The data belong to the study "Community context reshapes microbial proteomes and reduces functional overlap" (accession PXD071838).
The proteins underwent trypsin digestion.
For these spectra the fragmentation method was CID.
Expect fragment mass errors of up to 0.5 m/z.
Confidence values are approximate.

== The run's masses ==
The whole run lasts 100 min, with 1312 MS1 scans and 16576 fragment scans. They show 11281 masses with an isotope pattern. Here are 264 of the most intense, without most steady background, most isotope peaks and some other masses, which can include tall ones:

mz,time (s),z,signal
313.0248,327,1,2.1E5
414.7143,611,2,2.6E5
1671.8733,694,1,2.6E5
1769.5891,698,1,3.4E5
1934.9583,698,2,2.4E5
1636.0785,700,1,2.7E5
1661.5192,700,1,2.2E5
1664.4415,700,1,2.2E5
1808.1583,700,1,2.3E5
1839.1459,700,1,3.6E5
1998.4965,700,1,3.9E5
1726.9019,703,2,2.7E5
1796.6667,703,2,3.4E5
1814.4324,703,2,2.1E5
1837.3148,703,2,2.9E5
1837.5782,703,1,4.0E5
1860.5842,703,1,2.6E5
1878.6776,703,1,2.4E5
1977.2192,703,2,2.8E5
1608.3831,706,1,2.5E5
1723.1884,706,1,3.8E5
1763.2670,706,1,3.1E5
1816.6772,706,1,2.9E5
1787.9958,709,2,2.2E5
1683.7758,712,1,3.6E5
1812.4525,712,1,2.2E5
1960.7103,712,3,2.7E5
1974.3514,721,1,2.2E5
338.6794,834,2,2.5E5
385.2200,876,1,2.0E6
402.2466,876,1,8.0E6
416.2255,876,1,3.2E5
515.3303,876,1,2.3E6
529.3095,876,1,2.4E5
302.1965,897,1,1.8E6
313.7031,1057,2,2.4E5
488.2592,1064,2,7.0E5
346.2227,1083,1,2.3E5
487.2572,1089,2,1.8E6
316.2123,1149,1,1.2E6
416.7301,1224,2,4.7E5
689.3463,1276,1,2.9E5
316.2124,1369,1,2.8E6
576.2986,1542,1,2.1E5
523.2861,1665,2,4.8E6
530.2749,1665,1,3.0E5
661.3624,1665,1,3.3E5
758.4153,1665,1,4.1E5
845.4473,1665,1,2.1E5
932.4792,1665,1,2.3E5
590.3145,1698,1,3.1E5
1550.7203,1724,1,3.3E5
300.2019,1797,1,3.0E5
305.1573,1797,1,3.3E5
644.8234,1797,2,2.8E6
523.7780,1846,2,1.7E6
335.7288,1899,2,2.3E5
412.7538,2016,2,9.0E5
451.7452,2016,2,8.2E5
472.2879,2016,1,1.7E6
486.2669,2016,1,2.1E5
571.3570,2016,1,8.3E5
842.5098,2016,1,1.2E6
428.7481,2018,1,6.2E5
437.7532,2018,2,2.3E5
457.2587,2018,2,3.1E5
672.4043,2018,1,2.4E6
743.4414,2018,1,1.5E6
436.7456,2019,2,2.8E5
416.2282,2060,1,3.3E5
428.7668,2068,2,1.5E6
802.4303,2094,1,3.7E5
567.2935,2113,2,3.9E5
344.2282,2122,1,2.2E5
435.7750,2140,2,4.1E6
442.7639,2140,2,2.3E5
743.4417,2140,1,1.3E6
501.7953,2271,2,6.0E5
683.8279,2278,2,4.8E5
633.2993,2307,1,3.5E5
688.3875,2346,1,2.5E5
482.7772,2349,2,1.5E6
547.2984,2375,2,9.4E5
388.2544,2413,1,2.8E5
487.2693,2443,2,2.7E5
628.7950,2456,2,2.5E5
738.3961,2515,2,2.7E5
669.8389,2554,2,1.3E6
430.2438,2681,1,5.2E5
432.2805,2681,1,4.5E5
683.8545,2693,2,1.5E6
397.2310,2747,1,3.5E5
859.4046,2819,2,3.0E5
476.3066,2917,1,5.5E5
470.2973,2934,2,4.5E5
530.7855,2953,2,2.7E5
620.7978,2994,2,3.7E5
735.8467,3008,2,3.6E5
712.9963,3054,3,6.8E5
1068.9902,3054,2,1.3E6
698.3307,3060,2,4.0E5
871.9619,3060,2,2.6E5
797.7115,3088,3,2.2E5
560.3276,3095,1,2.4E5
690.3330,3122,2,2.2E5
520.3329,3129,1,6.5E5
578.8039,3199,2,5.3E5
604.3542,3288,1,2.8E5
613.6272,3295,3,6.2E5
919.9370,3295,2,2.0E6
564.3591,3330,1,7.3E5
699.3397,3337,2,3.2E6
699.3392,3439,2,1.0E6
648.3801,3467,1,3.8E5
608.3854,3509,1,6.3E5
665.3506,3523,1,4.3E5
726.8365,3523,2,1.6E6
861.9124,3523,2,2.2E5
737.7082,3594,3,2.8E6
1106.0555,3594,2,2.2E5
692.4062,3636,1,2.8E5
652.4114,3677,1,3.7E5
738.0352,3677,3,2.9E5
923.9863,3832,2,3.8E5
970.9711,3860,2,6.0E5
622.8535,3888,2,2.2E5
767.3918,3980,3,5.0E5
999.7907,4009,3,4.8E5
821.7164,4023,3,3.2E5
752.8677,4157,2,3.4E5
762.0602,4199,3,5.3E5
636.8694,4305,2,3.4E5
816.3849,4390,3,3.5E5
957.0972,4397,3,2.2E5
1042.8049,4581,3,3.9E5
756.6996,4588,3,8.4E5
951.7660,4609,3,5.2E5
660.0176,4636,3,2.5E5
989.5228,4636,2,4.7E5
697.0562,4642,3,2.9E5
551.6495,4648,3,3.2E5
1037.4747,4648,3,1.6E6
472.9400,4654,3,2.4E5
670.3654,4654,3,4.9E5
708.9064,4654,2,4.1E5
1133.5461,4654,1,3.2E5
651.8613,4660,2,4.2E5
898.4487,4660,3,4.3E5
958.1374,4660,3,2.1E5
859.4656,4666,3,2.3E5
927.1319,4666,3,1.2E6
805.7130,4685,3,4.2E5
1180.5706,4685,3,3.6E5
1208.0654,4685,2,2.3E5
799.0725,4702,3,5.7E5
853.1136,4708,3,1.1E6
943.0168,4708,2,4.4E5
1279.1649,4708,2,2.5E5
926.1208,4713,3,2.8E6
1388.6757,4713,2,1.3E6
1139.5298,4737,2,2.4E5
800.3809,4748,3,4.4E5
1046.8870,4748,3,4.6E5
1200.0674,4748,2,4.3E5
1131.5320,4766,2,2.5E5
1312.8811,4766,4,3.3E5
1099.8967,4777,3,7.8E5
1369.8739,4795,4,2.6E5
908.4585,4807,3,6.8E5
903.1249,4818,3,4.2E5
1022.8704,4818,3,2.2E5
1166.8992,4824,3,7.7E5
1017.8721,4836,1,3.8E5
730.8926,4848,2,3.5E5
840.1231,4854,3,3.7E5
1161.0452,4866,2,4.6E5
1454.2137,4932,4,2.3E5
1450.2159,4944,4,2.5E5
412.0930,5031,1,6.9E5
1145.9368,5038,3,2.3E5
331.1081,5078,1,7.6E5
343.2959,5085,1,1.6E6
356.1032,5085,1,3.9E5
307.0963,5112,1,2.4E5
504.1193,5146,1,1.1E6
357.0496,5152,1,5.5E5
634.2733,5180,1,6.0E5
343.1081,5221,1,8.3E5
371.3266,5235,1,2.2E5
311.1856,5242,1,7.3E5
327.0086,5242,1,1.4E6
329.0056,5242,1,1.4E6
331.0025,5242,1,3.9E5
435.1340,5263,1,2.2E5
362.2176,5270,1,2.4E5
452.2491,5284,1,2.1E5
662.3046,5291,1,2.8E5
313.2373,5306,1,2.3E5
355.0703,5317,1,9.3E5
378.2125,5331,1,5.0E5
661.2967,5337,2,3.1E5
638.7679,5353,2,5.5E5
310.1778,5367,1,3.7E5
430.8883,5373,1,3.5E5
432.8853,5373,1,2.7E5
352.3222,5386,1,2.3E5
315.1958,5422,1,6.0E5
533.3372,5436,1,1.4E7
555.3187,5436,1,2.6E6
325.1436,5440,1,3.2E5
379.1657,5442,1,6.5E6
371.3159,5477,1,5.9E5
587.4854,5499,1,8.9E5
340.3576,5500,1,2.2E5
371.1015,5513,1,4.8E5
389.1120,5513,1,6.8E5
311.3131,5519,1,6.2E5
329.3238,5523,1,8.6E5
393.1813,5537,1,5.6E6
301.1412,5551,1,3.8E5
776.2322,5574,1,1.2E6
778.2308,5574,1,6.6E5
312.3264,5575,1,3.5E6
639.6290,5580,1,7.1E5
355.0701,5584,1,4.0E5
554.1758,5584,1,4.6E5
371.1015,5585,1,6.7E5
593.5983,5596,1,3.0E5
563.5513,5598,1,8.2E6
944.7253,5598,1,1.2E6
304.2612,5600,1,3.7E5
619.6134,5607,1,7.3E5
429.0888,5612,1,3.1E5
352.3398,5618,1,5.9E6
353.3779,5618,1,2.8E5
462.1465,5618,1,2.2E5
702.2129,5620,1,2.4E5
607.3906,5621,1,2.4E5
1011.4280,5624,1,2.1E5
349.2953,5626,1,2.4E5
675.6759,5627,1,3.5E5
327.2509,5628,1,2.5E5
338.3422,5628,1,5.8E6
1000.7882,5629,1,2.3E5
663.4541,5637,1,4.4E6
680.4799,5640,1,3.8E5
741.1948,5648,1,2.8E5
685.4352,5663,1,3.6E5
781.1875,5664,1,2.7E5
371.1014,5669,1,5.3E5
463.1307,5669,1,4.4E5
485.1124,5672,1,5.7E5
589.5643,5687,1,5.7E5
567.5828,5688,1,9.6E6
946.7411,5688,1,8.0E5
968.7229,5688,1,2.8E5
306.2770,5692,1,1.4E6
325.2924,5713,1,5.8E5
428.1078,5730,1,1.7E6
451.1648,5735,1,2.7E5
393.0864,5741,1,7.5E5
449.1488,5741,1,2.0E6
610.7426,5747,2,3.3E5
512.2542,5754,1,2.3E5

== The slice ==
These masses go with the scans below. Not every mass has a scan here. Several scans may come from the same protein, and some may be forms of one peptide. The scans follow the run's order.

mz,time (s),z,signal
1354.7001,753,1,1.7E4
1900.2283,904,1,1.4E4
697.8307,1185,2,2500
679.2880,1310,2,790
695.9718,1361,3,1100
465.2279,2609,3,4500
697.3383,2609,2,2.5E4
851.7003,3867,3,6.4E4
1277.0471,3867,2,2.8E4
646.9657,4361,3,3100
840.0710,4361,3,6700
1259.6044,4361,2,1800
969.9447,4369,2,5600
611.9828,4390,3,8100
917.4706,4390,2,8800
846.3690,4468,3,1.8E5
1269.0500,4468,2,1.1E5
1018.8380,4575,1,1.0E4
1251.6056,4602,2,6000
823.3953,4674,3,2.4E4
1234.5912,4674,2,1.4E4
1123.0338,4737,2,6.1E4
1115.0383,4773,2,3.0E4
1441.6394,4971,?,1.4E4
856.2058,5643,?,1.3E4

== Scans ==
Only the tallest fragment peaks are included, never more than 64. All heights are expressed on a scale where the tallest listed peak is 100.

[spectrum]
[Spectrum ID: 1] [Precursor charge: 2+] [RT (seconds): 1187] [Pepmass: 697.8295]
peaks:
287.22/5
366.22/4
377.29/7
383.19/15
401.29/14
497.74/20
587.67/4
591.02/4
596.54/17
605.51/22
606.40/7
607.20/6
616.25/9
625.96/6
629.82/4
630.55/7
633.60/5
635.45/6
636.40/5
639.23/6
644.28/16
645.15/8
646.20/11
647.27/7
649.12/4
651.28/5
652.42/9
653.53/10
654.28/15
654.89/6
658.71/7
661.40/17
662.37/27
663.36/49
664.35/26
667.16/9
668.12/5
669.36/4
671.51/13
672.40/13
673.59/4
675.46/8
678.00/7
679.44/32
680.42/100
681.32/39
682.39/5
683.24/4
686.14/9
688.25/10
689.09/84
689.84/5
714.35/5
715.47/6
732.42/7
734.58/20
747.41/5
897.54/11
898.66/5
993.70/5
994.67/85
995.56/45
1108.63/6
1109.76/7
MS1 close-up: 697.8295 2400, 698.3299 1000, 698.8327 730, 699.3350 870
Hits:
#1 ANTNPYAGTQTEK (0.99)
Source protein: Rubrerythrin (SAMN02745229_01970, A0A1M5Z3B4, Butyrivibrio fibrisolvens)
Fragment annotation: 994.67 (y9), 689.09 (precursor-H2O^2), 663.36 (y6), 995.56 (y9+i), 662.37 (y12^2), 664.35 (y6+i), 605.51 (y11^2), 734.58 (y7), 497.74 (y9^2), 661.40 (b6), 596.54 (y11-H2O^2), 644.28 (b6-NH3), 383.19 (b4-H2O), 401.29 (b4), 897.54 (y8), 653.53 (y12-H2O^2), 645.15 (b6-NH3+i), 377.29 (y3), 732.42 (b7), 715.47 (b7-NH3), 1108.63 (y10), 714.35 (b7-H2O), 287.22 (b3), 898.66 (y8+i)

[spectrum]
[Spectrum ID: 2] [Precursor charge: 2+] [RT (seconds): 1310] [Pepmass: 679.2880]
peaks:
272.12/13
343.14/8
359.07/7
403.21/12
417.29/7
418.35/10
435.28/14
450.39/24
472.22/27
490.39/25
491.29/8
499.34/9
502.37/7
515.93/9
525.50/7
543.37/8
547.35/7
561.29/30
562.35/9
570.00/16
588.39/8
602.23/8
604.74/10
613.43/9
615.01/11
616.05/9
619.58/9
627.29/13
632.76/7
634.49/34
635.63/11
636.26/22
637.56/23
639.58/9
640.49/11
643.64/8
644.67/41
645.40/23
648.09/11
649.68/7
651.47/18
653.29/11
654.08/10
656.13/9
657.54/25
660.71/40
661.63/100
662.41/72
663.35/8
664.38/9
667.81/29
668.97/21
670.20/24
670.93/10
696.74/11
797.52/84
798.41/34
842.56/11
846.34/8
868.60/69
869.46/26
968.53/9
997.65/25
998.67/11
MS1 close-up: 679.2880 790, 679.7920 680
Hits:
#1 SDSAEAPSYSESK (0.99)
Source protein: DUF4349 domain-containing protein (SAMN02745229_00004, A0A1M5PJQ7, Butyrivibrio fibrisolvens)
Fragment annotation: 797.52 (y7), 868.60 (y8), 798.41 (y7+i), 561.29 (b6), 869.46 (y8+i), 490.39 (b5), 997.65 (y9), 450.39 (y4), 998.67 (y9+i), 640.49 (b7-H2O), 613.43 (y5), 562.35 (b6+i), 499.34 (y9^2), 543.37 (b6-H2O), 491.29 (b5+i), 343.14 (b4-H2O)

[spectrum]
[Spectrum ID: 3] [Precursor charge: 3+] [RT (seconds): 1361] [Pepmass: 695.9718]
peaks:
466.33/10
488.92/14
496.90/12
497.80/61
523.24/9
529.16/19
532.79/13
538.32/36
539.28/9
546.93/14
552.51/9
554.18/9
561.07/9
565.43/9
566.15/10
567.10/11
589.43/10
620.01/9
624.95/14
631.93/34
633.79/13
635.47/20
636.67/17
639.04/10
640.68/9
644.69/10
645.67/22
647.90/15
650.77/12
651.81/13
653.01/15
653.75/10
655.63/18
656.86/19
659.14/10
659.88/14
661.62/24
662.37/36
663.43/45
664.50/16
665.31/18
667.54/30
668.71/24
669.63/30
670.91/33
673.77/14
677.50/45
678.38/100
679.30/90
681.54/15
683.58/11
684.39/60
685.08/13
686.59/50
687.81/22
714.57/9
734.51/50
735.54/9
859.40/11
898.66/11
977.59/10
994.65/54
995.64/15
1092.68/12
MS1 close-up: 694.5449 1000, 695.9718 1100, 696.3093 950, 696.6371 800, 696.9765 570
Hits:
#1 EGDKDM[Oxidation]ANTNPYAGTQTEK (0.30)
Source protein: Rubrerythrin (SAMN02745229_01970, A0A1M5Z3B4, Butyrivibrio fibrisolvens), if the peptide is right
Fragment annotation: 497.80 (y9^2), 994.65 (y9), 734.51 (y7), 663.43 (y6), 662.37 (y12^2), 664.50 (y6+i), 995.64 (y9+i), 546.93 (b10^2), 1092.68 (b10), 859.40 (b8-H2O), 735.54 (y7+i)

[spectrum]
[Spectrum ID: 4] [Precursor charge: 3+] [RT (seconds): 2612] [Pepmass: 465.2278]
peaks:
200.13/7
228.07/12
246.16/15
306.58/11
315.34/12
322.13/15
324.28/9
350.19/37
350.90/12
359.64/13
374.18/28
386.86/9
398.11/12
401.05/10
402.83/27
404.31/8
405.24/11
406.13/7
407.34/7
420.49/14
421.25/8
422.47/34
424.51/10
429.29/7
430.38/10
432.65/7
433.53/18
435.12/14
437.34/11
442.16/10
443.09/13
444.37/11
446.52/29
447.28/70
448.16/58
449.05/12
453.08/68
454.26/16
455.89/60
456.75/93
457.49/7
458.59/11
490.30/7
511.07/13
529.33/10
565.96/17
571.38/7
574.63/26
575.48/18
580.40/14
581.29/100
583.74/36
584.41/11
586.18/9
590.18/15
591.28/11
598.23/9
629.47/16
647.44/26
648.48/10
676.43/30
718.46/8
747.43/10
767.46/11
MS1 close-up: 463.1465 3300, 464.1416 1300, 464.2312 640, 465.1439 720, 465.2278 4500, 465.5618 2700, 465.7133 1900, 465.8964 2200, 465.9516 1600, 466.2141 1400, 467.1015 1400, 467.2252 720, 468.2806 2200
Hits:
#1 NLETAFAGESQAR (0.99)
Source protein: Rubrerythrin (SAMN02745229_01970, A0A1M5Z3B4, Butyrivibrio fibrisolvens)
Fragment annotation: 583.74 (y11^2), 676.43 (b6), 374.18 (y3), 402.83 (b8^2), 647.44 (y6), 433.53 (y8^2), 590.18 (y5), 246.16 (y2), 359.64 (y7^2), 228.07 (b2 or y2-H2O), 648.48 (y6+i), 529.33 (b5), 747.43 (b7), 324.28 (y6^2), 718.46 (y7), 200.13 (a2)

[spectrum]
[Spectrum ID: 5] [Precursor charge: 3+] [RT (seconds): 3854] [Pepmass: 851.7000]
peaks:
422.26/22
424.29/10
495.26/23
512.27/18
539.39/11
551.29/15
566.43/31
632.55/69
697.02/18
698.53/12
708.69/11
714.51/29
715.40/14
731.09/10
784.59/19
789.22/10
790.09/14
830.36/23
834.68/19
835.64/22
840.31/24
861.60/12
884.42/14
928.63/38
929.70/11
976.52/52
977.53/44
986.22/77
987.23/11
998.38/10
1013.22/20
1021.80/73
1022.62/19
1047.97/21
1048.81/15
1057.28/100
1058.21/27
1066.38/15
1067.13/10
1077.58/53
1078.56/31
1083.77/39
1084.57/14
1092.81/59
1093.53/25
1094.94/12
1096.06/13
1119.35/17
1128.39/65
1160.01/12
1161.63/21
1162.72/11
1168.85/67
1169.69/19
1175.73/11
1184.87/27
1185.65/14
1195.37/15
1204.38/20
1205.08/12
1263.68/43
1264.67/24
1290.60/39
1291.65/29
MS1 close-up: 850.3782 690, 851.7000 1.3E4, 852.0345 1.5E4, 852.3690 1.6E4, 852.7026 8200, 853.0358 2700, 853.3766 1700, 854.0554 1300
Hits:
#1 ANLAAAADGENYEWTDM[Oxidation]YEGFAK (0.99)
Source protein: Rubrerythrin (SAMN02745229_01970, A0A1M5Z3B4, Butyrivibrio fibrisolvens)
Fragment annotation: 1057.28 (y18^2), 986.22 (y16^2), 1021.80 (y17^2), 632.55 (y10^2), 1168.85 (b21^2), 1128.39 (y20^2), 1092.81 (y19^2), 1077.58 (y9), 976.52 (y8), 1263.68 (y10), 1290.60 (b13), 928.63 (y15^2), 566.43 (b7-NH3), 1078.56 (y9+i), 714.51 (y6), 1291.65 (b13+i), 1184.87 (y21^2), 1264.67 (y10+i), 422.26 (y4), 835.64 (y13^2), 1161.63 (b12), 1204.38 (b22^2), 697.02 (y11^2), 551.29 (y5), 884.42 (b10), 715.40 (y6+i), 698.53 (b8), 861.60 (y7), 1162.72 (b12+i), 539.39 (y9^2), 424.29 (b5-NH3)

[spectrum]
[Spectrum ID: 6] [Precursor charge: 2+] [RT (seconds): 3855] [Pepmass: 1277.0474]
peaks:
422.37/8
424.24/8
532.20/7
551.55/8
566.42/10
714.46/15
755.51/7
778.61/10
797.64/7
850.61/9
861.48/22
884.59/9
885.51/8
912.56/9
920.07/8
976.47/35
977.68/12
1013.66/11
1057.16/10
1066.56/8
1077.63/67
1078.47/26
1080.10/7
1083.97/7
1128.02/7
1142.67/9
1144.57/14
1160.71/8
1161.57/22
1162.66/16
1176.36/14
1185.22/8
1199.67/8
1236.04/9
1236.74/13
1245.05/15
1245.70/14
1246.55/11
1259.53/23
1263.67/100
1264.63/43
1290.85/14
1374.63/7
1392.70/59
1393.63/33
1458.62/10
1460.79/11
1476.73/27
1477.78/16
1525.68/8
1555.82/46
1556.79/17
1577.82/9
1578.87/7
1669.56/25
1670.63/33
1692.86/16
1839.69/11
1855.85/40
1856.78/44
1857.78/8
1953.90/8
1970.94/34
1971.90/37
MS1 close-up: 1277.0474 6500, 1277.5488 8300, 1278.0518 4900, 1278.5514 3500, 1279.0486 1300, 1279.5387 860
The same neutral mass as scan 5, in a different charge state and at about the same time. Recurring here: that scan's y5, y6, y7, y8, y9, y10, y18^2 and y20^2.
Hits:
#1 ANLAAAADGENYEWTDM[Oxidation]YEGFAK (0.99)
Source protein: Rubrerythrin (SAMN02745229_01970, A0A1M5Z3B4, Butyrivibrio fibrisolvens)
Fragment annotation: 1263.67 (y10), 1077.63 (y9), 1392.70 (y11), 1555.82 (y12), 1856.78 (y15+i), 1264.63 (y10+i), 1855.85 (y15), 1971.90 (y16+i), 976.47 (y8), 1970.94 (y16), 1393.63 (y11+i), 1476.73 (b14), 1078.47 (y9+i), 1161.57 (b12), 861.48 (y7), 1556.79 (y12+i), 1477.78 (b14+i), 1692.86 (b16), 1162.66 (b12+i), 714.46 (y6), 1144.57 (b12-NH3), 1245.70 (y10-H2O), 1246.55 (y10-H2O+i), 778.61 (y12^2), 566.42 (b7-NH3), 1057.16 (y18^2), 1577.82 (b15), 884.59 (b10), 1953.90 (y16-NH3), 551.55 (y5), 422.37 (y4), 424.24 (b5-NH3), 1374.63 (y11-H2O), 755.51 (b9), 1578.87 (b15+i), 1128.02 (y20^2)

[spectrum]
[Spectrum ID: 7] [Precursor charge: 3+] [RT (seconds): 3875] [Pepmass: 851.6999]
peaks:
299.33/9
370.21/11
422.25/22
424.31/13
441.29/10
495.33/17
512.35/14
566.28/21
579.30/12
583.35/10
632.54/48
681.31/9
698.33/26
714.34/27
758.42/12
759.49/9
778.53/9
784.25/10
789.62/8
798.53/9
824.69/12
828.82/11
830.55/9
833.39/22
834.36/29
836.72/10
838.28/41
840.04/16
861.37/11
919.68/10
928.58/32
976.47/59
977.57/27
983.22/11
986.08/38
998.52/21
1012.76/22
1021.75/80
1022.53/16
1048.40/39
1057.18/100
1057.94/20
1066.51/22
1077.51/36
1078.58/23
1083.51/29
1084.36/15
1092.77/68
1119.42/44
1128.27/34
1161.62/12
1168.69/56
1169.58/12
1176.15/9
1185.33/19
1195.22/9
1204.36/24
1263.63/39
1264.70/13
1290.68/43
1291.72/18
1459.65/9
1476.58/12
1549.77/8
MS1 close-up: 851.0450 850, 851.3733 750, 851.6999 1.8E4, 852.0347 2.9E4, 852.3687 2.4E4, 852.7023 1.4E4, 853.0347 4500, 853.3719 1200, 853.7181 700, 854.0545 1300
Same precursor as scan 5 and at about the same time. Recurring here: scan 5's y10, y10^2, y15^2, y16^2, y17^2, y18^2, y19^2 and y20^2.
Hits:
#1 ANLAAAADGENYEWTDM[Oxidation]YEGFAK (0.99)
Source protein: Rubrerythrin (SAMN02745229_01970, A0A1M5Z3B4, Butyrivibrio fibrisolvens)
Fragment annotation: 1057.18 (y18^2), 1021.75 (y17^2), 1092.77 (y19^2), 976.47 (y8), 1168.69 (b21^2), 632.54 (y10^2), 1290.68 (b13), 1263.63 (y10), 986.08 (y16^2), 1077.51 (y9), 1128.27 (y20^2), 928.58 (y15^2), 1083.51 (y19-H2O^2), 714.34 (y6), 977.57 (y8+i), 698.33 (b8), 1204.36 (b22^2), 1078.58 (y9+i), 422.25 (y4), 1066.51 (b19^2), 998.52 (b11), 566.28 (b7-NH3), 1291.72 (b13+i), 495.33 (b6-NH3), 512.35 (b6), 1264.70 (y10+i), 424.31 (b5-NH3), 1476.58 (b14), 1161.62 (b12), 861.37 (y7), 370.21 (b4), 583.35 (b7), 441.29 (b5), 299.33 (b3), 778.53 (y12^2), 1195.22 (b22-H2O^2), 1459.65 (b14-NH3), 789.62 (b15^2)

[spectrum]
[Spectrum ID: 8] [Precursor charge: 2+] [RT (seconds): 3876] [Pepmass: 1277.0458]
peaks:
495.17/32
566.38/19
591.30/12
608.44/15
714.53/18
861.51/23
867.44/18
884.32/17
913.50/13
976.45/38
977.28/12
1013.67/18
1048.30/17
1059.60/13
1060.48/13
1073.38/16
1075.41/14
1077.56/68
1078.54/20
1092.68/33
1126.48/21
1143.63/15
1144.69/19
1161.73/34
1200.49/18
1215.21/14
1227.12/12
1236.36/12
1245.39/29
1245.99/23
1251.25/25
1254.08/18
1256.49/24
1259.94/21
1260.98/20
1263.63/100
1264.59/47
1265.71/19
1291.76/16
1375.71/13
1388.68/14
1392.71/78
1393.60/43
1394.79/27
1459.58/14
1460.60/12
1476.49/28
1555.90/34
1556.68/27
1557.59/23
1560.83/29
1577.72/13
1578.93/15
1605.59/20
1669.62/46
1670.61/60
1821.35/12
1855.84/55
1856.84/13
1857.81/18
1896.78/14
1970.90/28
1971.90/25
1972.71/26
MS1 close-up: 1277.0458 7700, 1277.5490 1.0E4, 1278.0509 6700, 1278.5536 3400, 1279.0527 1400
Same neutral mass as scan 7, in a different charge state and at about the same time. Shared peaks include scan 7's b12, y6, y7, y8, y9, y10 and y19^2.
Hits:
#1 ANLAAAADGENYEWTDM[Oxidation]YEGFAK (0.99)
Source protein: Rubrerythrin (SAMN02745229_01970, A0A1M5Z3B4, Butyrivibrio fibrisolvens)
Fragment annotation: 1263.63 (y10), 1392.71 (y11), 1077.56 (y9), 1855.84 (y15), 1264.59 (y10+i), 1669.62 (y13), 1393.60 (y11+i), 976.45 (y8), 1555.90 (y12), 1161.73 (b12), 1092.68 (y19^2), 1560.83 (b15-NH3), 1970.90 (y16), 1971.90 (y16+i), 861.51 (y7), 1078.54 (y9+i), 566.38 (b7-NH3), 867.44 (b10-NH3), 714.53 (y6), 1143.63 (b12-H2O), 1577.72 (b15), 1059.60 (y9-H2O), 1060.48 (y9-NH3), 1856.84 (y15+i), 1375.71 (y11-NH3), 977.28 (y8+i)

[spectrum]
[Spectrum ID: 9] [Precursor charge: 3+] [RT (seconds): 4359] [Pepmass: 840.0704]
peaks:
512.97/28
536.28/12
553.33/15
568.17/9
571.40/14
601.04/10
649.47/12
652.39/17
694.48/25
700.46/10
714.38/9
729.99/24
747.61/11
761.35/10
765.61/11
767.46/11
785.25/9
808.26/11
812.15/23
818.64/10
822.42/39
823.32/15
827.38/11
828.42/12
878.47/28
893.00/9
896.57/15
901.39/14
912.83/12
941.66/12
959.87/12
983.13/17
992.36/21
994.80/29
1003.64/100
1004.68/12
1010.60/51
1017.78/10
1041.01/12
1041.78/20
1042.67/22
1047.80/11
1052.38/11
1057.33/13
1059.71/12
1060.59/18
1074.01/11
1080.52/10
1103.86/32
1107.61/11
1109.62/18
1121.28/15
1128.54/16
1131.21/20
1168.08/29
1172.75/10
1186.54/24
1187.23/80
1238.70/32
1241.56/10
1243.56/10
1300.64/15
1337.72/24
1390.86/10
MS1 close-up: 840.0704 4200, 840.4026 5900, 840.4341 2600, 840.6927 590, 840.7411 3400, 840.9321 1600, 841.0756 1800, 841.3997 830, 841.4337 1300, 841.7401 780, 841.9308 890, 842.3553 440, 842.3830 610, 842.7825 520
Hits:
#1 ALQSIGFETIASGDSYNDLEM[Oxidation]IK (0.99)
Source protein: phosphoserine phosphatase (SAMN02745229_03663, A0A1M6E5D6, Butyrivibrio fibrisolvens)
Fragment annotation: 1003.64 (y18^2), 1103.86 (y20^2), 878.47 (y7), 694.48 (y12^2), 1186.54 (b22^2), 729.99 (y13^2), 1060.59 (b10), 983.13 (b19-H2O^2), 1128.54 (y9), 1300.64 (y11), 553.33 (b6-NH3), 901.39 (y16^2), 536.28 (y4), 649.47 (y5), 1243.56 (y10)

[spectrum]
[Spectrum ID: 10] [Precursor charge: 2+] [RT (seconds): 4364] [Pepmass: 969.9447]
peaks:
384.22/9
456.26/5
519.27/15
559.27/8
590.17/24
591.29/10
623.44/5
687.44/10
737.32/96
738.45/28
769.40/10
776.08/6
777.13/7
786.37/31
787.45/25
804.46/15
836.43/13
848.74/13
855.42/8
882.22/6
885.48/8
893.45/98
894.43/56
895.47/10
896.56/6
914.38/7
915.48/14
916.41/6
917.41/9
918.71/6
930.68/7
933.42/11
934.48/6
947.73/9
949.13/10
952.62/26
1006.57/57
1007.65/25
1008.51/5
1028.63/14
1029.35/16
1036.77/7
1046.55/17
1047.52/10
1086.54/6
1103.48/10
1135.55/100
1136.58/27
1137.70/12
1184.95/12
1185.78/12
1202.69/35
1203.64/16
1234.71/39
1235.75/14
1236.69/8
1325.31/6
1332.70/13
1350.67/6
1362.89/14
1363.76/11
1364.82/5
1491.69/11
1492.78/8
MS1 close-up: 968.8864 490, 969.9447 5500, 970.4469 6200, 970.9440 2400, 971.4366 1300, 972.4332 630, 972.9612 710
Hits:
#1 ENGFEQVELGVFADNDR (0.99)
Source protein: Acetyltransferase (GNAT) family protein (SAMN02745229_04054, A0A1M6GAC1, Butyrivibrio fibrisolvens)
Fragment annotation: 1135.55 (y10), 893.45 (y8), 737.32 (y6), 1006.57 (y9), 894.43 (y8+i), 1234.71 (y11), 1202.69 (b11), 786.37 (b7-H2O), 738.45 (y6+i), 1136.58 (y10+i), 1007.65 (y9+i), 590.17 (y5), 1046.55 (b9), 1203.64 (b11+i), 804.46 (b7), 519.27 (y4), 915.48 (b8-H2O), 1235.75 (y11+i), 836.43 (y7), 848.74 (y15^2), 1332.70 (b12-NH3), 933.42 (b8), 1491.69 (y13), 687.44 (b6-H2O), 1047.52 (b9+i), 1103.48 (b10), 591.29 (y5+i), 559.27 (b5-H2O), 1492.78 (y13+i), 1086.54 (b10-NH3), 934.48 (b8+i)

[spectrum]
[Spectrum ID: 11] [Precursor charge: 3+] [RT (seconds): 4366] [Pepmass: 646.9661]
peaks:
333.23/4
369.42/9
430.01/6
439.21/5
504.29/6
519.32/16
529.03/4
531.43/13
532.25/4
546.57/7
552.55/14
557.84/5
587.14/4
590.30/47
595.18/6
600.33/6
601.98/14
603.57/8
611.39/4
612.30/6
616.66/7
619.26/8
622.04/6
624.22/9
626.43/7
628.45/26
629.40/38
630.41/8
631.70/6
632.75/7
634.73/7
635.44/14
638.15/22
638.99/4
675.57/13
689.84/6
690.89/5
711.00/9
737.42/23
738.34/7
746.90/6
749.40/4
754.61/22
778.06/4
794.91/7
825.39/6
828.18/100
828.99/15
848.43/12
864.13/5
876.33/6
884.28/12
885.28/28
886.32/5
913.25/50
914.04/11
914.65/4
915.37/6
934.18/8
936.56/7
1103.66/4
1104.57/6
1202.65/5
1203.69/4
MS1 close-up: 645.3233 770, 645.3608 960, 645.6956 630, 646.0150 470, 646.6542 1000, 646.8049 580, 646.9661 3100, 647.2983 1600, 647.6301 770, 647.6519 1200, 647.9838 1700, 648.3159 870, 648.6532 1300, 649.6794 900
The same neutral mass as scan 10, at another charge and at about the same time. Shared peaks include that scan's b10, b11, y4, y5, y6 and y15^2.
Hits:
#1 ENGFEQVELGVFADNDR (0.90)
Source protein: Acetyltransferase (GNAT) family protein (SAMN02745229_04054, A0A1M6GAC1, Butyrivibrio fibrisolvens)
Fragment annotation: 590.30 (y5), 737.42 (y6), 519.32 (y4), 552.55 (b10^2), 601.98 (b11^2), 675.57 (b12^2), 848.43 (y15^2), 711.00 (b13^2), 369.42 (y6^2), 738.34 (y6+i), 1202.65 (b11), 1203.69 (b11+i), 1103.66 (b10)

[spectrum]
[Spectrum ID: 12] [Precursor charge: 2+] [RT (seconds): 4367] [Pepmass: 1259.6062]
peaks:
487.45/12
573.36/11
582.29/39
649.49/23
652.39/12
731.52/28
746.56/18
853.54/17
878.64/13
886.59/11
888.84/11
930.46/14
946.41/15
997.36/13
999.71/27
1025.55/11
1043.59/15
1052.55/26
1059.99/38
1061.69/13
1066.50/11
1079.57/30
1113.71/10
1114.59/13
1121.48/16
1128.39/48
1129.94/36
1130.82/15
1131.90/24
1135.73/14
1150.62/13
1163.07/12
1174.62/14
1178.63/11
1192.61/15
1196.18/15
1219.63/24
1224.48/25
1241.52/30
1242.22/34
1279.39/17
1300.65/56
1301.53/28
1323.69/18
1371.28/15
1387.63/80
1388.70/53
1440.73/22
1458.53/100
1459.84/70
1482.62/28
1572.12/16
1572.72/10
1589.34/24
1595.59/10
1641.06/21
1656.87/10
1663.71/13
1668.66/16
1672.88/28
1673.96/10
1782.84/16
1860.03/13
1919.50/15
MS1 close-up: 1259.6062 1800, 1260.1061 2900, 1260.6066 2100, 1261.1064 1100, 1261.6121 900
Same neutral mass as scan 9, at another charge and at about the same time. Recurring here: that scan's y5, y7, y9 and y11.
Hits:
#1 ALQSIGFETIASGDSYNDLEM[Oxidation]IK (0.90)
Source protein: phosphoserine phosphatase (SAMN02745229_03663, A0A1M6E5D6, Butyrivibrio fibrisolvens)
Fragment annotation: 1458.53 (y13), 1387.63 (y12), 1459.84 (b15-H2O), 1300.65 (y11), 1388.70 (y12+i), 1128.39 (y9), 1059.99 (y19^2), 1672.88 (y15), 1301.53 (y11+i), 1224.48 (y22^2), 649.49 (y5), 1440.73 (y13-H2O), 1641.06 (b16), 746.56 (y6-H2O), 1043.59 (b10-NH3), 930.46 (b9-NH3), 1114.59 (b11-NH3), 878.64 (y7), 1113.71 (b11-H2O), 1673.96 (y15+i)

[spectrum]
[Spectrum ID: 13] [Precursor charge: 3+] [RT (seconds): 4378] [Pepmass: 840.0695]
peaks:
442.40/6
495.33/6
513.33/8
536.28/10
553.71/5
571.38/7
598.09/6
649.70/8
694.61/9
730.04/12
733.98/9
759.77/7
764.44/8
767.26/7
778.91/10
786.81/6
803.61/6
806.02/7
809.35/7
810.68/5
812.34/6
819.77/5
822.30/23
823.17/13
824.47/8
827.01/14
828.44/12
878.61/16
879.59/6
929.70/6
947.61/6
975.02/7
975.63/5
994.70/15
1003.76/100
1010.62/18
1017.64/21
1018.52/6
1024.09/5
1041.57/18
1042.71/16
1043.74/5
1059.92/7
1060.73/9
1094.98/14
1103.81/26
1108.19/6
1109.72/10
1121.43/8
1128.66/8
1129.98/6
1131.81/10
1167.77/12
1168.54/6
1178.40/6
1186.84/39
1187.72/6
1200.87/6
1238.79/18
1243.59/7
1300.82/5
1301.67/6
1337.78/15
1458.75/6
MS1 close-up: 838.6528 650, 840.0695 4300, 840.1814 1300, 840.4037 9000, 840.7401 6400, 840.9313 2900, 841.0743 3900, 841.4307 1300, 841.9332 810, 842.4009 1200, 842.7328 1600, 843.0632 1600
Same precursor as scan 9 and at about the same time. The peaks in common include scan 9's y7, y9, y10, y11, y12^2, y13^2, y18^2 and y20^2.
Hits:
#1 ALQSIGFETIASGDSYNDLEM[Oxidation]IK (0.99)
Source protein: phosphoserine phosphatase (SAMN02745229_03663, A0A1M6E5D6, Butyrivibrio fibrisolvens)
Fragment annotation: 1003.76 (y18^2), 1186.84 (b22^2), 1103.81 (y20^2), 1041.57 (y8), 878.61 (y7), 994.70 (y18-H2O^2), 730.04 (y13^2), 1167.77 (y21^2), 1131.81 (b11), 536.28 (y4), 1060.73 (b10), 694.61 (y12^2), 1121.43 (b21-H2O^2), 649.70 (y5), 513.33 (b5), 1128.66 (y9), 764.44 (y6), 975.02 (y17^2), 1243.59 (y10), 495.33 (b5-H2O), 786.81 (y14^2), 1458.75 (y13), 929.70 (b9-H2O), 947.61 (b9), 879.59 (y7+i), 1300.82 (y11)

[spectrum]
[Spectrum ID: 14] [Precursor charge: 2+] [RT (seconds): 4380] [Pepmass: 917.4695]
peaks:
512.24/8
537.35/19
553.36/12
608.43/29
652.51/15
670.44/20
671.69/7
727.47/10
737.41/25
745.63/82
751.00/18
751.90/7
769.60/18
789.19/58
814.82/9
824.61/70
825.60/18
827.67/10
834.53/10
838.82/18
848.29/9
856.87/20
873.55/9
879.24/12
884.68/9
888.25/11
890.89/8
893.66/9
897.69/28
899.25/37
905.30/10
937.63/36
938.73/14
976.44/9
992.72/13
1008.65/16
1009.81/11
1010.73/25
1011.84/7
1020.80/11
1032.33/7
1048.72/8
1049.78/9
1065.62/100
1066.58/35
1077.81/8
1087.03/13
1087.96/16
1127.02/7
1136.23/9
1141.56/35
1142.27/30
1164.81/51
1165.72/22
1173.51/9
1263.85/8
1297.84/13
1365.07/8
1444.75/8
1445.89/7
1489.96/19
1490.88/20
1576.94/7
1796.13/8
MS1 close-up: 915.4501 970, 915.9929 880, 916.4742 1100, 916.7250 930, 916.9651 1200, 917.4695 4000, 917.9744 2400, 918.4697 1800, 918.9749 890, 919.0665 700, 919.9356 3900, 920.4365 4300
Hits:
#1 SAVSPEVVGAISEAFNTR (0.99)
Source protein: RNA-binding protein (SAMN02745229_02273, A0A1M5ZGK6, Butyrivibrio fibrisolvens)
Fragment annotation: 1065.62 (y10), 745.63 (y14^2), 824.61 (y7), 789.19 (y15^2), 1164.81 (y11), 937.63 (y8), 1066.58 (y10+i), 608.43 (y5), 897.69 (b10), 737.41 (y6), 1010.73 (b11), 1165.72 (y11+i), 1490.88 (y14+i), 670.44 (b7), 1489.96 (y14), 537.35 (y4), 838.82 (y16^2), 825.60 (y7+i), 769.60 (b8), 1008.65 (y9), 652.51 (b7-H2O), 938.73 (y8+i), 992.72 (b11-H2O), 1297.84 (b14), 553.36 (b6-H2O), 1009.81 (y9+i), 1263.85 (y12), 1444.75 (b15), 1048.72 (y10-NH3), 1445.89 (b15+i), 1011.84 (b11+i), 1576.94 (y15)

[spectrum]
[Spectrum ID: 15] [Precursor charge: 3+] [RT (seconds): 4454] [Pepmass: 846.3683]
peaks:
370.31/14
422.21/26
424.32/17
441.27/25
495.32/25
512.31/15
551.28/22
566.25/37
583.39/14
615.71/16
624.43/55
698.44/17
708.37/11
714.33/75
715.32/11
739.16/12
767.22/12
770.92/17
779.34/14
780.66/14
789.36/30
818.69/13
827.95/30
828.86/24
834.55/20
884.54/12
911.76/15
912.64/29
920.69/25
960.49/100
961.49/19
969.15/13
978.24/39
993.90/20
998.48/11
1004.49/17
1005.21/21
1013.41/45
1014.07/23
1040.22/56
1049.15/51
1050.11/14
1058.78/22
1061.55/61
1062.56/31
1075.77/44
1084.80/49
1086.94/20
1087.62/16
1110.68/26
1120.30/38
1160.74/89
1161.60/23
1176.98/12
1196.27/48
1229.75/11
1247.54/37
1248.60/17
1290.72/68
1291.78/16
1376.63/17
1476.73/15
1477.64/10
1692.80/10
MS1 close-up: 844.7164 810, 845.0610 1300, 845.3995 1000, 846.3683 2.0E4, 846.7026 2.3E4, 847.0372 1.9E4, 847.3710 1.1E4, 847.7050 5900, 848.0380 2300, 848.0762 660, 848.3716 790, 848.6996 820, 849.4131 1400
Compared with scan 8, the neutral mass is about 15.99 Da lighter. The peaks in common include scan 8's y6. Moved by the same mass, divided by the ion's charge: scan 8's y8 to 960.49, y9 to 1061.55, y10 to 1247.54, y11 to 1376.63, y19^2 to 1084.80.
Hits:
#1 ANLAAAADGENYEWTDMYEGFAK (0.99)
Source protein: Rubrerythrin (SAMN02745229_01970, A0A1M5Z3B4, Butyrivibrio fibrisolvens)
Fragment annotation: 960.49 (y8), 1160.74 (b21^2), 714.33 (y6), 1290.72 (b13), 1061.55 (y9), 624.43 (y10^2), 1049.15 (y18^2), 1084.80 (y19^2), 1196.27 (b22^2), 1013.41 (y17^2), 978.24 (y16^2), 1120.30 (y20^2), 1247.54 (y10), 1062.56 (y9+i), 789.36 (b15^2), 912.64 (b17^2), 422.21 (y4), 441.27 (b5), 920.69 (y15^2), 495.32 (b6-NH3), 551.28 (y5), 1058.78 (b19^2), 993.90 (b18^2), 1086.94 (b20^2), 961.49 (y8+i), 424.32 (b5-NH3), 1248.60 (y10+i), 1004.49 (y17-H2O^2), 1376.63 (y11), 698.44 (b8), 1291.78 (b13+i), 1476.73 (b14), 512.31 (b6), 583.39 (b7), 370.31 (b4), 969.15 (y16-H2O^2), 739.16 (b14^2), 884.54 (b10), 1176.98 (y21^2), 715.32 (y6+i), 998.48 (b11), 1477.64 (b14+i), 1692.80 (b16)

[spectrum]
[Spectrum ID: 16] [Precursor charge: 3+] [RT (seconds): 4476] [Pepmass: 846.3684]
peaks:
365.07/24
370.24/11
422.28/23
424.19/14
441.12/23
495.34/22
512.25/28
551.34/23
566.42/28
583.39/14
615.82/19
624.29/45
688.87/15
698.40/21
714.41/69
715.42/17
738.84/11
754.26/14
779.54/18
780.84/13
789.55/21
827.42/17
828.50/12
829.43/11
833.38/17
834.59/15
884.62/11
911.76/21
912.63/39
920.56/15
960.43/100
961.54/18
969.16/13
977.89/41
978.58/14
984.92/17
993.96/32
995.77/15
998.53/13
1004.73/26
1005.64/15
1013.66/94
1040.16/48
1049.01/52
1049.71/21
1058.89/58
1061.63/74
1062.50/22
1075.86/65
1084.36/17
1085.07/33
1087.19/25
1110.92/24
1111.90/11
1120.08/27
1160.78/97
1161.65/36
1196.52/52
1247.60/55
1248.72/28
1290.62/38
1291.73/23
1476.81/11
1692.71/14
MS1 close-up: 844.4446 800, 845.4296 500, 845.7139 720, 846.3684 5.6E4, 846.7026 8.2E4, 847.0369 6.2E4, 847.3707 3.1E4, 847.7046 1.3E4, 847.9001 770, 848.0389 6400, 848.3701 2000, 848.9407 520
The same precursor as scan 15 and at about the same time. Recurring here: that scan's y10, y10^2, y15^2, y16^2, y17^2, y18^2, y19^2 and y20^2.
Hits:
#1 ANLAAAADGENYEWTDMYEGFAK (0.99)
Source protein: Rubrerythrin (SAMN02745229_01970, A0A1M5Z3B4, Butyrivibrio fibrisolvens)
Fragment annotation: 960.43 (y8), 1160.78 (b21^2), 1013.66 (y17^2), 1061.63 (y9), 714.41 (y6), 1058.89 (b19^2), 1247.60 (y10), 1049.01 (y18^2), 1040.16 (y18-H2O^2), 624.29 (y10^2), 977.89 (y16^2), 912.63 (b17^2), 1290.62 (b13), 993.96 (b18^2), 1248.72 (y10+i), 512.25 (b6), 566.42 (b7-NH3), 1120.08 (y20^2), 1087.19 (b20^2), 1291.73 (b13+i), 422.28 (y4), 551.34 (y5), 1062.50 (y9+i), 495.34 (b6-NH3), 789.55 (b15^2), 698.40 (b8), 961.54 (y8+i), 1084.36 (y19^2), 984.92 (b18-H2O^2), 827.42 (y13^2 or y7-H2O), 715.42 (y6+i), 688.87 (y11^2), 920.56 (y15^2), 424.19 (b5-NH3), 1692.71 (b16), 583.39 (b7), 998.53 (b11), 969.16 (y16-H2O^2), 738.84 (b14^2), 1476.81 (b14), 370.24 (b4)

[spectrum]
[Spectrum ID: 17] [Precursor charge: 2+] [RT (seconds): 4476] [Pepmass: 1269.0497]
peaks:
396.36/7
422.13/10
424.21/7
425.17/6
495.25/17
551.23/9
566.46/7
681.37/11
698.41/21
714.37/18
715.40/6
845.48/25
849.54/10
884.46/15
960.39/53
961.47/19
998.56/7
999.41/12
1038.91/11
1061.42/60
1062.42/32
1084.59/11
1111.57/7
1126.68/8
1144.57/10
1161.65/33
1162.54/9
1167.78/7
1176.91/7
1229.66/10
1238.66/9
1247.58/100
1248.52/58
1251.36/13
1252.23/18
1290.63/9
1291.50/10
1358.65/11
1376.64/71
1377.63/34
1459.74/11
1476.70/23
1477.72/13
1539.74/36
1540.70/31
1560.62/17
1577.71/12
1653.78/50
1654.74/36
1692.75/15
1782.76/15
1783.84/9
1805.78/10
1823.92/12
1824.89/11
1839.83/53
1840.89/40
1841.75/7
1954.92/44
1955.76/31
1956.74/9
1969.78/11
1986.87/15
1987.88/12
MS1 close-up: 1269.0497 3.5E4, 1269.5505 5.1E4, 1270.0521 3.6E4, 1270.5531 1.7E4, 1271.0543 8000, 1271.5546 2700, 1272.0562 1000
The same neutral mass as scan 16, at another charge and at about the same time. The peaks in common include scan 16's b14, b16, y5, y6, y8, y9, y10 and y19^2.
Hits:
#1 ANLAAAADGENYEWTDMYEGFAK (0.99)
Source protein: Rubrerythrin (SAMN02745229_01970, A0A1M5Z3B4, Butyrivibrio fibrisolvens)
Fragment annotation: 1247.58 (y10), 1376.64 (y11), 1061.42 (y9), 1248.52 (y10+i), 960.39 (y8), 1839.83 (y15), 1653.78 (y13), 1954.92 (y16), 1840.89 (y15+i), 1654.74 (y13+i), 1539.74 (y12), 1377.63 (y11+i), 1161.65 (b12), 1062.42 (y9+i), 1540.70 (y12+i), 1955.76 (y16+i), 845.48 (y7), 1476.70 (b14), 698.41 (b8), 961.47 (y8+i), 714.37 (y6), 495.25 (b6-NH3), 1560.62 (b15-NH3), 1782.76 (y14), 884.46 (b10), 1986.87 (b18), 1692.75 (b16), 1477.72 (b14+i), 1577.71 (b15), 1823.92 (b17), 1987.88 (b18+i), 1969.78 (b18-NH3), 1358.65 (y11-H2O), 1824.89 (b17+i), 1459.74 (b14-NH3), 681.37 (b8-NH3), 1084.59 (y19^2), 1144.57 (b12-NH3), 1229.66 (y10-H2O), 1805.78 (b17-H2O), 1290.63 (b13), 1783.84 (y14+i), 551.23 (y5), 1162.54 (b12+i), 1167.78 (y21-H2O^2), 424.21 (b5-NH3), 1176.91 (y21^2), 566.46 (b7-NH3), 998.56 (b11), 715.40 (y6+i)

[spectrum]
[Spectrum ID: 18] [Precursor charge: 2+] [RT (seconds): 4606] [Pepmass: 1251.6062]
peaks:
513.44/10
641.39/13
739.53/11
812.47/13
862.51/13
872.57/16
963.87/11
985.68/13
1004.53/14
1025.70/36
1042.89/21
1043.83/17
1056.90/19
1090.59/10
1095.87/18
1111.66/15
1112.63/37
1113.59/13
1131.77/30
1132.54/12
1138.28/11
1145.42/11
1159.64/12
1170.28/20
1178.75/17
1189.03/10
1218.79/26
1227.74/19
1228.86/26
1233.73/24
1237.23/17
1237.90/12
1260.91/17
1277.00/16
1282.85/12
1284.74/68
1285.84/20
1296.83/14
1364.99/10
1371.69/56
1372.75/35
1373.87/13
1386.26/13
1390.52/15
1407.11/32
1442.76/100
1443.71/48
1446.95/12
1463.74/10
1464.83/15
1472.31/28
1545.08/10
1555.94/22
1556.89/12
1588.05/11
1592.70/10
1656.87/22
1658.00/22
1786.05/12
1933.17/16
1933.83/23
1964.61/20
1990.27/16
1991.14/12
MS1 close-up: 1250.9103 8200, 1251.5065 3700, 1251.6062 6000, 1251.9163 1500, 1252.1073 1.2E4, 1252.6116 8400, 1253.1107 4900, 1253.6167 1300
Compared with scan 13, the neutral mass is about 15.99 Da lighter. Shared peaks include scan 13's b5 and b11. Shifted by that mass: that scan's y7 to 862.51, y8 to 1025.70, y9 to 1112.63, y10 to 1227.74, y11 to 1284.74.
Hits:
#1 ALQSIGFETIASGDSYNDLEMIK (0.99)
Source protein: phosphoserine phosphatase (SAMN02745229_03663, A0A1M6E5D6, Butyrivibrio fibrisolvens)
Fragment annotation: 1442.76 (y13), 1284.74 (y11), 1371.69 (y12), 1443.71 (y13+i), 1112.63 (y9), 1025.70 (y8), 1372.75 (y12+i), 1131.77 (b11), 1218.79 (b12), 1656.87 (y15), 1658.00 (y15+i), 1555.94 (y14), 1285.84 (y11+i), 1227.74 (y10), 1095.87 (y20^2), 1933.17 (y17), 1113.59 (y9+i), 862.51 (y7), 1159.64 (y21^2), 1556.89 (y14+i), 1786.05 (y16), 513.44 (b5)

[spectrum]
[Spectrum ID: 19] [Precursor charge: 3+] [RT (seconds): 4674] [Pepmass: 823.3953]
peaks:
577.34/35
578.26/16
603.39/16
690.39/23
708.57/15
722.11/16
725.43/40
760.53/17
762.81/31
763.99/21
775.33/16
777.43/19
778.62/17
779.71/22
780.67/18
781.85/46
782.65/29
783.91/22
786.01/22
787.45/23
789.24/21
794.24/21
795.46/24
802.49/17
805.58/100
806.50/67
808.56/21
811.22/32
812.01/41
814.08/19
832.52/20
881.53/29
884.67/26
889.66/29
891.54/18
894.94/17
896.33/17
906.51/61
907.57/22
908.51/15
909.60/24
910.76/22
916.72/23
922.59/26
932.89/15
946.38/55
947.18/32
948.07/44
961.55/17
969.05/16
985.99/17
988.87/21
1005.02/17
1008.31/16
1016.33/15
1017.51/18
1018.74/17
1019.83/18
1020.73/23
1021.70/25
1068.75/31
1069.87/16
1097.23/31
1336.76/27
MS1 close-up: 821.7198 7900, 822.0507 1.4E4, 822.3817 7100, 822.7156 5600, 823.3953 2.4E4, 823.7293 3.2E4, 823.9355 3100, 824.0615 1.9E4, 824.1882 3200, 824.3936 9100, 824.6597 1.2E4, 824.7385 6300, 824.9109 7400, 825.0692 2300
Hits:
#1 TDVIEEENDYQLITDLPGFEK (0.90)
Source protein: HSP20 family protein (SAMN02745229_01649, A0A1M5YPL5, Butyrivibrio fibrisolvens)
Fragment annotation: 805.58 (y7), 806.50 (y7+i), 906.51 (y8), 946.38 (b16^2), 781.85 (b13^2), 725.43 (b12^2), 577.34 (y5), 1097.23 (b19^2), 690.39 (y6), 787.45 (y7-H2O), 1020.73 (y17^2), 907.57 (y8+i), 832.52 (b14^2), 891.54 (y15^2), 1017.51 (a9), 578.26 (y5+i)

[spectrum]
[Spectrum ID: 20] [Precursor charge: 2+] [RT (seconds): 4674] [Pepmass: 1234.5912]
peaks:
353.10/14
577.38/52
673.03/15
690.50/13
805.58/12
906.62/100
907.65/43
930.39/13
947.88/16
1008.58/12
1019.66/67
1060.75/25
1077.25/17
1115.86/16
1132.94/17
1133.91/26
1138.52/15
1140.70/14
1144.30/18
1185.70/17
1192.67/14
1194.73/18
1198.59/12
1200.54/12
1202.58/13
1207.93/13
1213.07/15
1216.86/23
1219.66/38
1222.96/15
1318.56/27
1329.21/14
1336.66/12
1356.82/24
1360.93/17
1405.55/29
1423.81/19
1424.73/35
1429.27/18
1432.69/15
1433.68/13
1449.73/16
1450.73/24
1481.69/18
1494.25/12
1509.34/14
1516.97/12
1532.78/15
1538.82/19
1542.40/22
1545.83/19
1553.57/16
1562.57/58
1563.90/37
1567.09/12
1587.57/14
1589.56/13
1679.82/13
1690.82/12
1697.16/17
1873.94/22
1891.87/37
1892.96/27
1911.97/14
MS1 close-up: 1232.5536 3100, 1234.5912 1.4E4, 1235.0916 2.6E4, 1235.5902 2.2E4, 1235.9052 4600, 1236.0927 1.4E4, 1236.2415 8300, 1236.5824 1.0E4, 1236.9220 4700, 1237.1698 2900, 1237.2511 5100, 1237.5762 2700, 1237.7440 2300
Same neutral mass as scan 19, in a different charge state and at about the same time. Recurring here: that scan's y5, y6, y7 and y8.
Hits:
#1 TDVIEEENDYQLITDLPGFEK (0.90)
Source protein: HSP20 family protein (SAMN02745229_01649, A0A1M5YPL5, Butyrivibrio fibrisolvens)
Fragment annotation: 906.62 (y8), 1019.66 (y9), 1562.57 (b13), 577.38 (y5), 907.65 (y8+i), 1891.87 (b16), 1318.56 (b11-H2O), 1892.96 (b16+i), 1873.94 (b16-H2O), 1545.83 (b13-NH3), 1423.81 (y12), 1538.82 (y13), 1077.25 (y18^2), 1449.73 (b12), 1432.69 (b12-NH3), 930.39 (b8), 690.50 (y6), 1433.68 (b12-NH3+i), 1336.66 (b11), 805.58 (y7)

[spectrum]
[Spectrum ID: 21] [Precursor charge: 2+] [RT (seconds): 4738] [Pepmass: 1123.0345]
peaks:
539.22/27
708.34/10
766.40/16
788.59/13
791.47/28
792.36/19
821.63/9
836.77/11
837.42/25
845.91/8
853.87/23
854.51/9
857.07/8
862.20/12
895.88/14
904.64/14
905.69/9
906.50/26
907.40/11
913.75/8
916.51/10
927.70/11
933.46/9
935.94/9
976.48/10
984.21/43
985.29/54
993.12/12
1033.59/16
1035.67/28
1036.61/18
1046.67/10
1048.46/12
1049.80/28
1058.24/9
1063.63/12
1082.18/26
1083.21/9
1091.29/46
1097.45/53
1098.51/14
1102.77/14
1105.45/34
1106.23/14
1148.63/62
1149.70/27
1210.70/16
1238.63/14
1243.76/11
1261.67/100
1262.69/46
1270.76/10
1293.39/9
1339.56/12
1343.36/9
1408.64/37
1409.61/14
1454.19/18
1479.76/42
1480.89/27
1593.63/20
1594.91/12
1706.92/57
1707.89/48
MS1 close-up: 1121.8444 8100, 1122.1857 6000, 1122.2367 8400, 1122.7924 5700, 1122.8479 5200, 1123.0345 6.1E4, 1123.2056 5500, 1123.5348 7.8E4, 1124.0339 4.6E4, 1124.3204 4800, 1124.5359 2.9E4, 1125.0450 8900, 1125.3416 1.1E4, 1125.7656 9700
Hits:
#1 LKDGTYIDEIIM[Oxidation]ANIFDEE (0.99)
Source protein: Acetyltransferase (GNAT) family protein (SAMN02745229_04054, A0A1M6GAC1, Butyrivibrio fibrisolvens)
Fragment annotation: 1261.67 (b11), 1148.63 (b10), 1706.92 (b15), 985.29 (b17^2), 1097.45 (y9), 1707.89 (b15+i), 1262.69 (b11+i), 1479.76 (b13), 1408.64 (b12), 791.47 (b7), 1035.67 (b9), 1149.70 (b10+i), 1480.89 (b13+i), 539.22 (y4), 906.50 (b8), 837.42 (y7), 1036.61 (b9+i), 766.40 (y6), 1210.70 (y10), 1409.61 (b12+i), 1098.51 (y9+i), 1339.56 (y11), 907.40 (b8+i), 1243.76 (b11-H2O)

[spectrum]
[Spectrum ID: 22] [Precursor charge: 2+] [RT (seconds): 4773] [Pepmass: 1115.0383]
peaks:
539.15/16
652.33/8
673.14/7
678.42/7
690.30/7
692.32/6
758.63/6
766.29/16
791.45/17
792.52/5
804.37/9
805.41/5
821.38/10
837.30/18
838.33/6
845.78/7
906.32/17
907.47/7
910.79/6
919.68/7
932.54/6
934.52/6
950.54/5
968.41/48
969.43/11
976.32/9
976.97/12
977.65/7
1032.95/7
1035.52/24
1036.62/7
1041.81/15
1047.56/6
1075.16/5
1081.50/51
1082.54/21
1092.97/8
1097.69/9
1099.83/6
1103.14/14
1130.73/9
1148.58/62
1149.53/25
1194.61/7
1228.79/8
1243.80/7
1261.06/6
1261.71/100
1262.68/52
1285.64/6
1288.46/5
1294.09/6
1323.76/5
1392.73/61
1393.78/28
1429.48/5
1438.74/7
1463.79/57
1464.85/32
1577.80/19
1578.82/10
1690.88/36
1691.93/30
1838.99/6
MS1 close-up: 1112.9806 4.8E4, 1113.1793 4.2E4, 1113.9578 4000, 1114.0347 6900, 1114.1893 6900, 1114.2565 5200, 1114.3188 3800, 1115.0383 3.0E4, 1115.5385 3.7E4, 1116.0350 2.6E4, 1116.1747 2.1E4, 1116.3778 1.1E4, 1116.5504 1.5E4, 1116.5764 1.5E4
Relative to scan 21, this peptide measures about 15.99 Da lighter. Shared peaks include that scan's b7, b8, b9, b10, b11, y4, y6 and y7. Moved by the same mass, divided by the ion's charge: that scan's b12 to 1392.73, b13 to 1463.79, b15 to 1690.88, b17^2 to 976.97, y9 to 1081.50.
Hits:
#1 LKDGTYIDEIIMANIFDEE (0.99)
Source protein: Acetyltransferase (GNAT) family protein (SAMN02745229_04054, A0A1M6GAC1, Butyrivibrio fibrisolvens)
Fragment annotation: 1261.71 (b11), 1148.58 (b10), 1392.73 (b12), 1463.79 (b13), 1262.68 (b11+i), 1081.50 (y9), 968.41 (y8), 1690.88 (b15), 1464.85 (b13+i), 1691.93 (b15+i), 1393.78 (b12+i), 1149.53 (b10+i), 1035.52 (b9), 1082.54 (y9+i), 1577.80 (b14), 837.30 (y7), 906.32 (b8), 791.45 (b7), 766.29 (y6), 539.15 (y4), 1041.81 (b18^2), 976.97 (b17^2), 969.43 (y8+i), 1578.82 (b14+i), 1130.73 (b10-H2O), 652.33 (y5), 1194.61 (y10), 1243.80 (b11-H2O), 678.42 (b6), 1036.62 (b9+i), 1438.74 (y12), 907.47 (b8+i), 838.33 (y7+i), 950.54 (y8-H2O), 1323.76 (y11), 792.52 (b7+i)

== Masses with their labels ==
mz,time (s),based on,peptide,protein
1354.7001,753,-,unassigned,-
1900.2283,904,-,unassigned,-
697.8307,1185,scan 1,ANTNPYAGTQTEK,Rubrerythrin (A0A1M5Z3B4)
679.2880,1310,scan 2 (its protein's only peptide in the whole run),SDSAEAPSYSESK,DUF4349 domain-containing protein (A0A1M5PJQ7) (rests on one peptide)
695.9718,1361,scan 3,EGDKDM[Oxidation]ANTNPYAGTQTEK (only a guess),"Rubrerythrin (A0A1M5Z3B4), if the peptide is right"
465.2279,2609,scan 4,NLETAFAGESQAR,Rubrerythrin (A0A1M5Z3B4)
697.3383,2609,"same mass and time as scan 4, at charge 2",NLETAFAGESQAR,Rubrerythrin (A0A1M5Z3B4)
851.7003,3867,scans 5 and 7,ANLAAAADGENYEWTDM[Oxidation]YEGFAK,Rubrerythrin (A0A1M5Z3B4)
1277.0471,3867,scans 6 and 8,ANLAAAADGENYEWTDM[Oxidation]YEGFAK,Rubrerythrin (A0A1M5Z3B4)
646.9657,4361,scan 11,ENGFEQVELGVFADNDR,Acetyltransferase (GNAT) family protein (A0A1M6GAC1)
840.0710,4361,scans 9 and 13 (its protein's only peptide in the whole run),ALQSIGFETIASGDSYNDLEM[Oxidation]IK,phosphoserine phosphatase (A0A1M6E5D6) (rests on one peptide)
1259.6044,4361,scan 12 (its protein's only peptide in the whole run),ALQSIGFETIASGDSYNDLEM[Oxidation]IK,phosphoserine phosphatase (A0A1M6E5D6) (rests on one peptide)
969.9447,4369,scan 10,ENGFEQVELGVFADNDR,Acetyltransferase (GNAT) family protein (A0A1M6GAC1)
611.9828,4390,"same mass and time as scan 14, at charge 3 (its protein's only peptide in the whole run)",SAVSPEVVGAISEAFNTR,RNA-binding protein (A0A1M5ZGK6) (rests on one peptide)
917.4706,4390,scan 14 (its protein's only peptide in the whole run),SAVSPEVVGAISEAFNTR,RNA-binding protein (A0A1M5ZGK6) (rests on one peptide)
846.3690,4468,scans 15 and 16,ANLAAAADGENYEWTDMYEGFAK,Rubrerythrin (A0A1M5Z3B4)
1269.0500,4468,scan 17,ANLAAAADGENYEWTDMYEGFAK,Rubrerythrin (A0A1M5Z3B4)
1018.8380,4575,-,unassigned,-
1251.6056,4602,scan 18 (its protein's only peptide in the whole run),ALQSIGFETIASGDSYNDLEMIK,phosphoserine phosphatase (A0A1M6E5D6) (rests on one peptide)
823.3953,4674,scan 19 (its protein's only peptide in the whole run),TDVIEEENDYQLITDLPGFEK,HSP20 family protein (A0A1M5YPL5) (rests on one peptide)
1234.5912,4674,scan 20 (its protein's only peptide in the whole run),TDVIEEENDYQLITDLPGFEK,HSP20 family protein (A0A1M5YPL5) (rests on one peptide)
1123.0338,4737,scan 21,LKDGTYIDEIIM[Oxidation]ANIFDEE,Acetyltransferase (GNAT) family protein (A0A1M6GAC1)
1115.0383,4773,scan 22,LKDGTYIDEIIMANIFDEE,Acetyltransferase (GNAT) family protein (A0A1M6GAC1)
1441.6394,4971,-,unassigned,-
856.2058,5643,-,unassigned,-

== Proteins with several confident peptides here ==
- Scans 1, 4, 5, 6, 7, 8, 15, 16 and 17: 3 peptides of Rubrerythrin (SAMN02745229_01970, A0A1M5Z3B4, Butyrivibrio fibrisolvens). These scans cover residues 52-77 and 125-147 of its 231 residues. Scan 3 may belong here too.
- Scans 10, 11, 21 and 22: 2 peptides of Acetyltransferase (GNAT) family protein (SAMN02745229_04054, A0A1M6GAC1, Butyrivibrio fibrisolvens). These scans cover residues 129-145 and 167-185 of its 185 residues.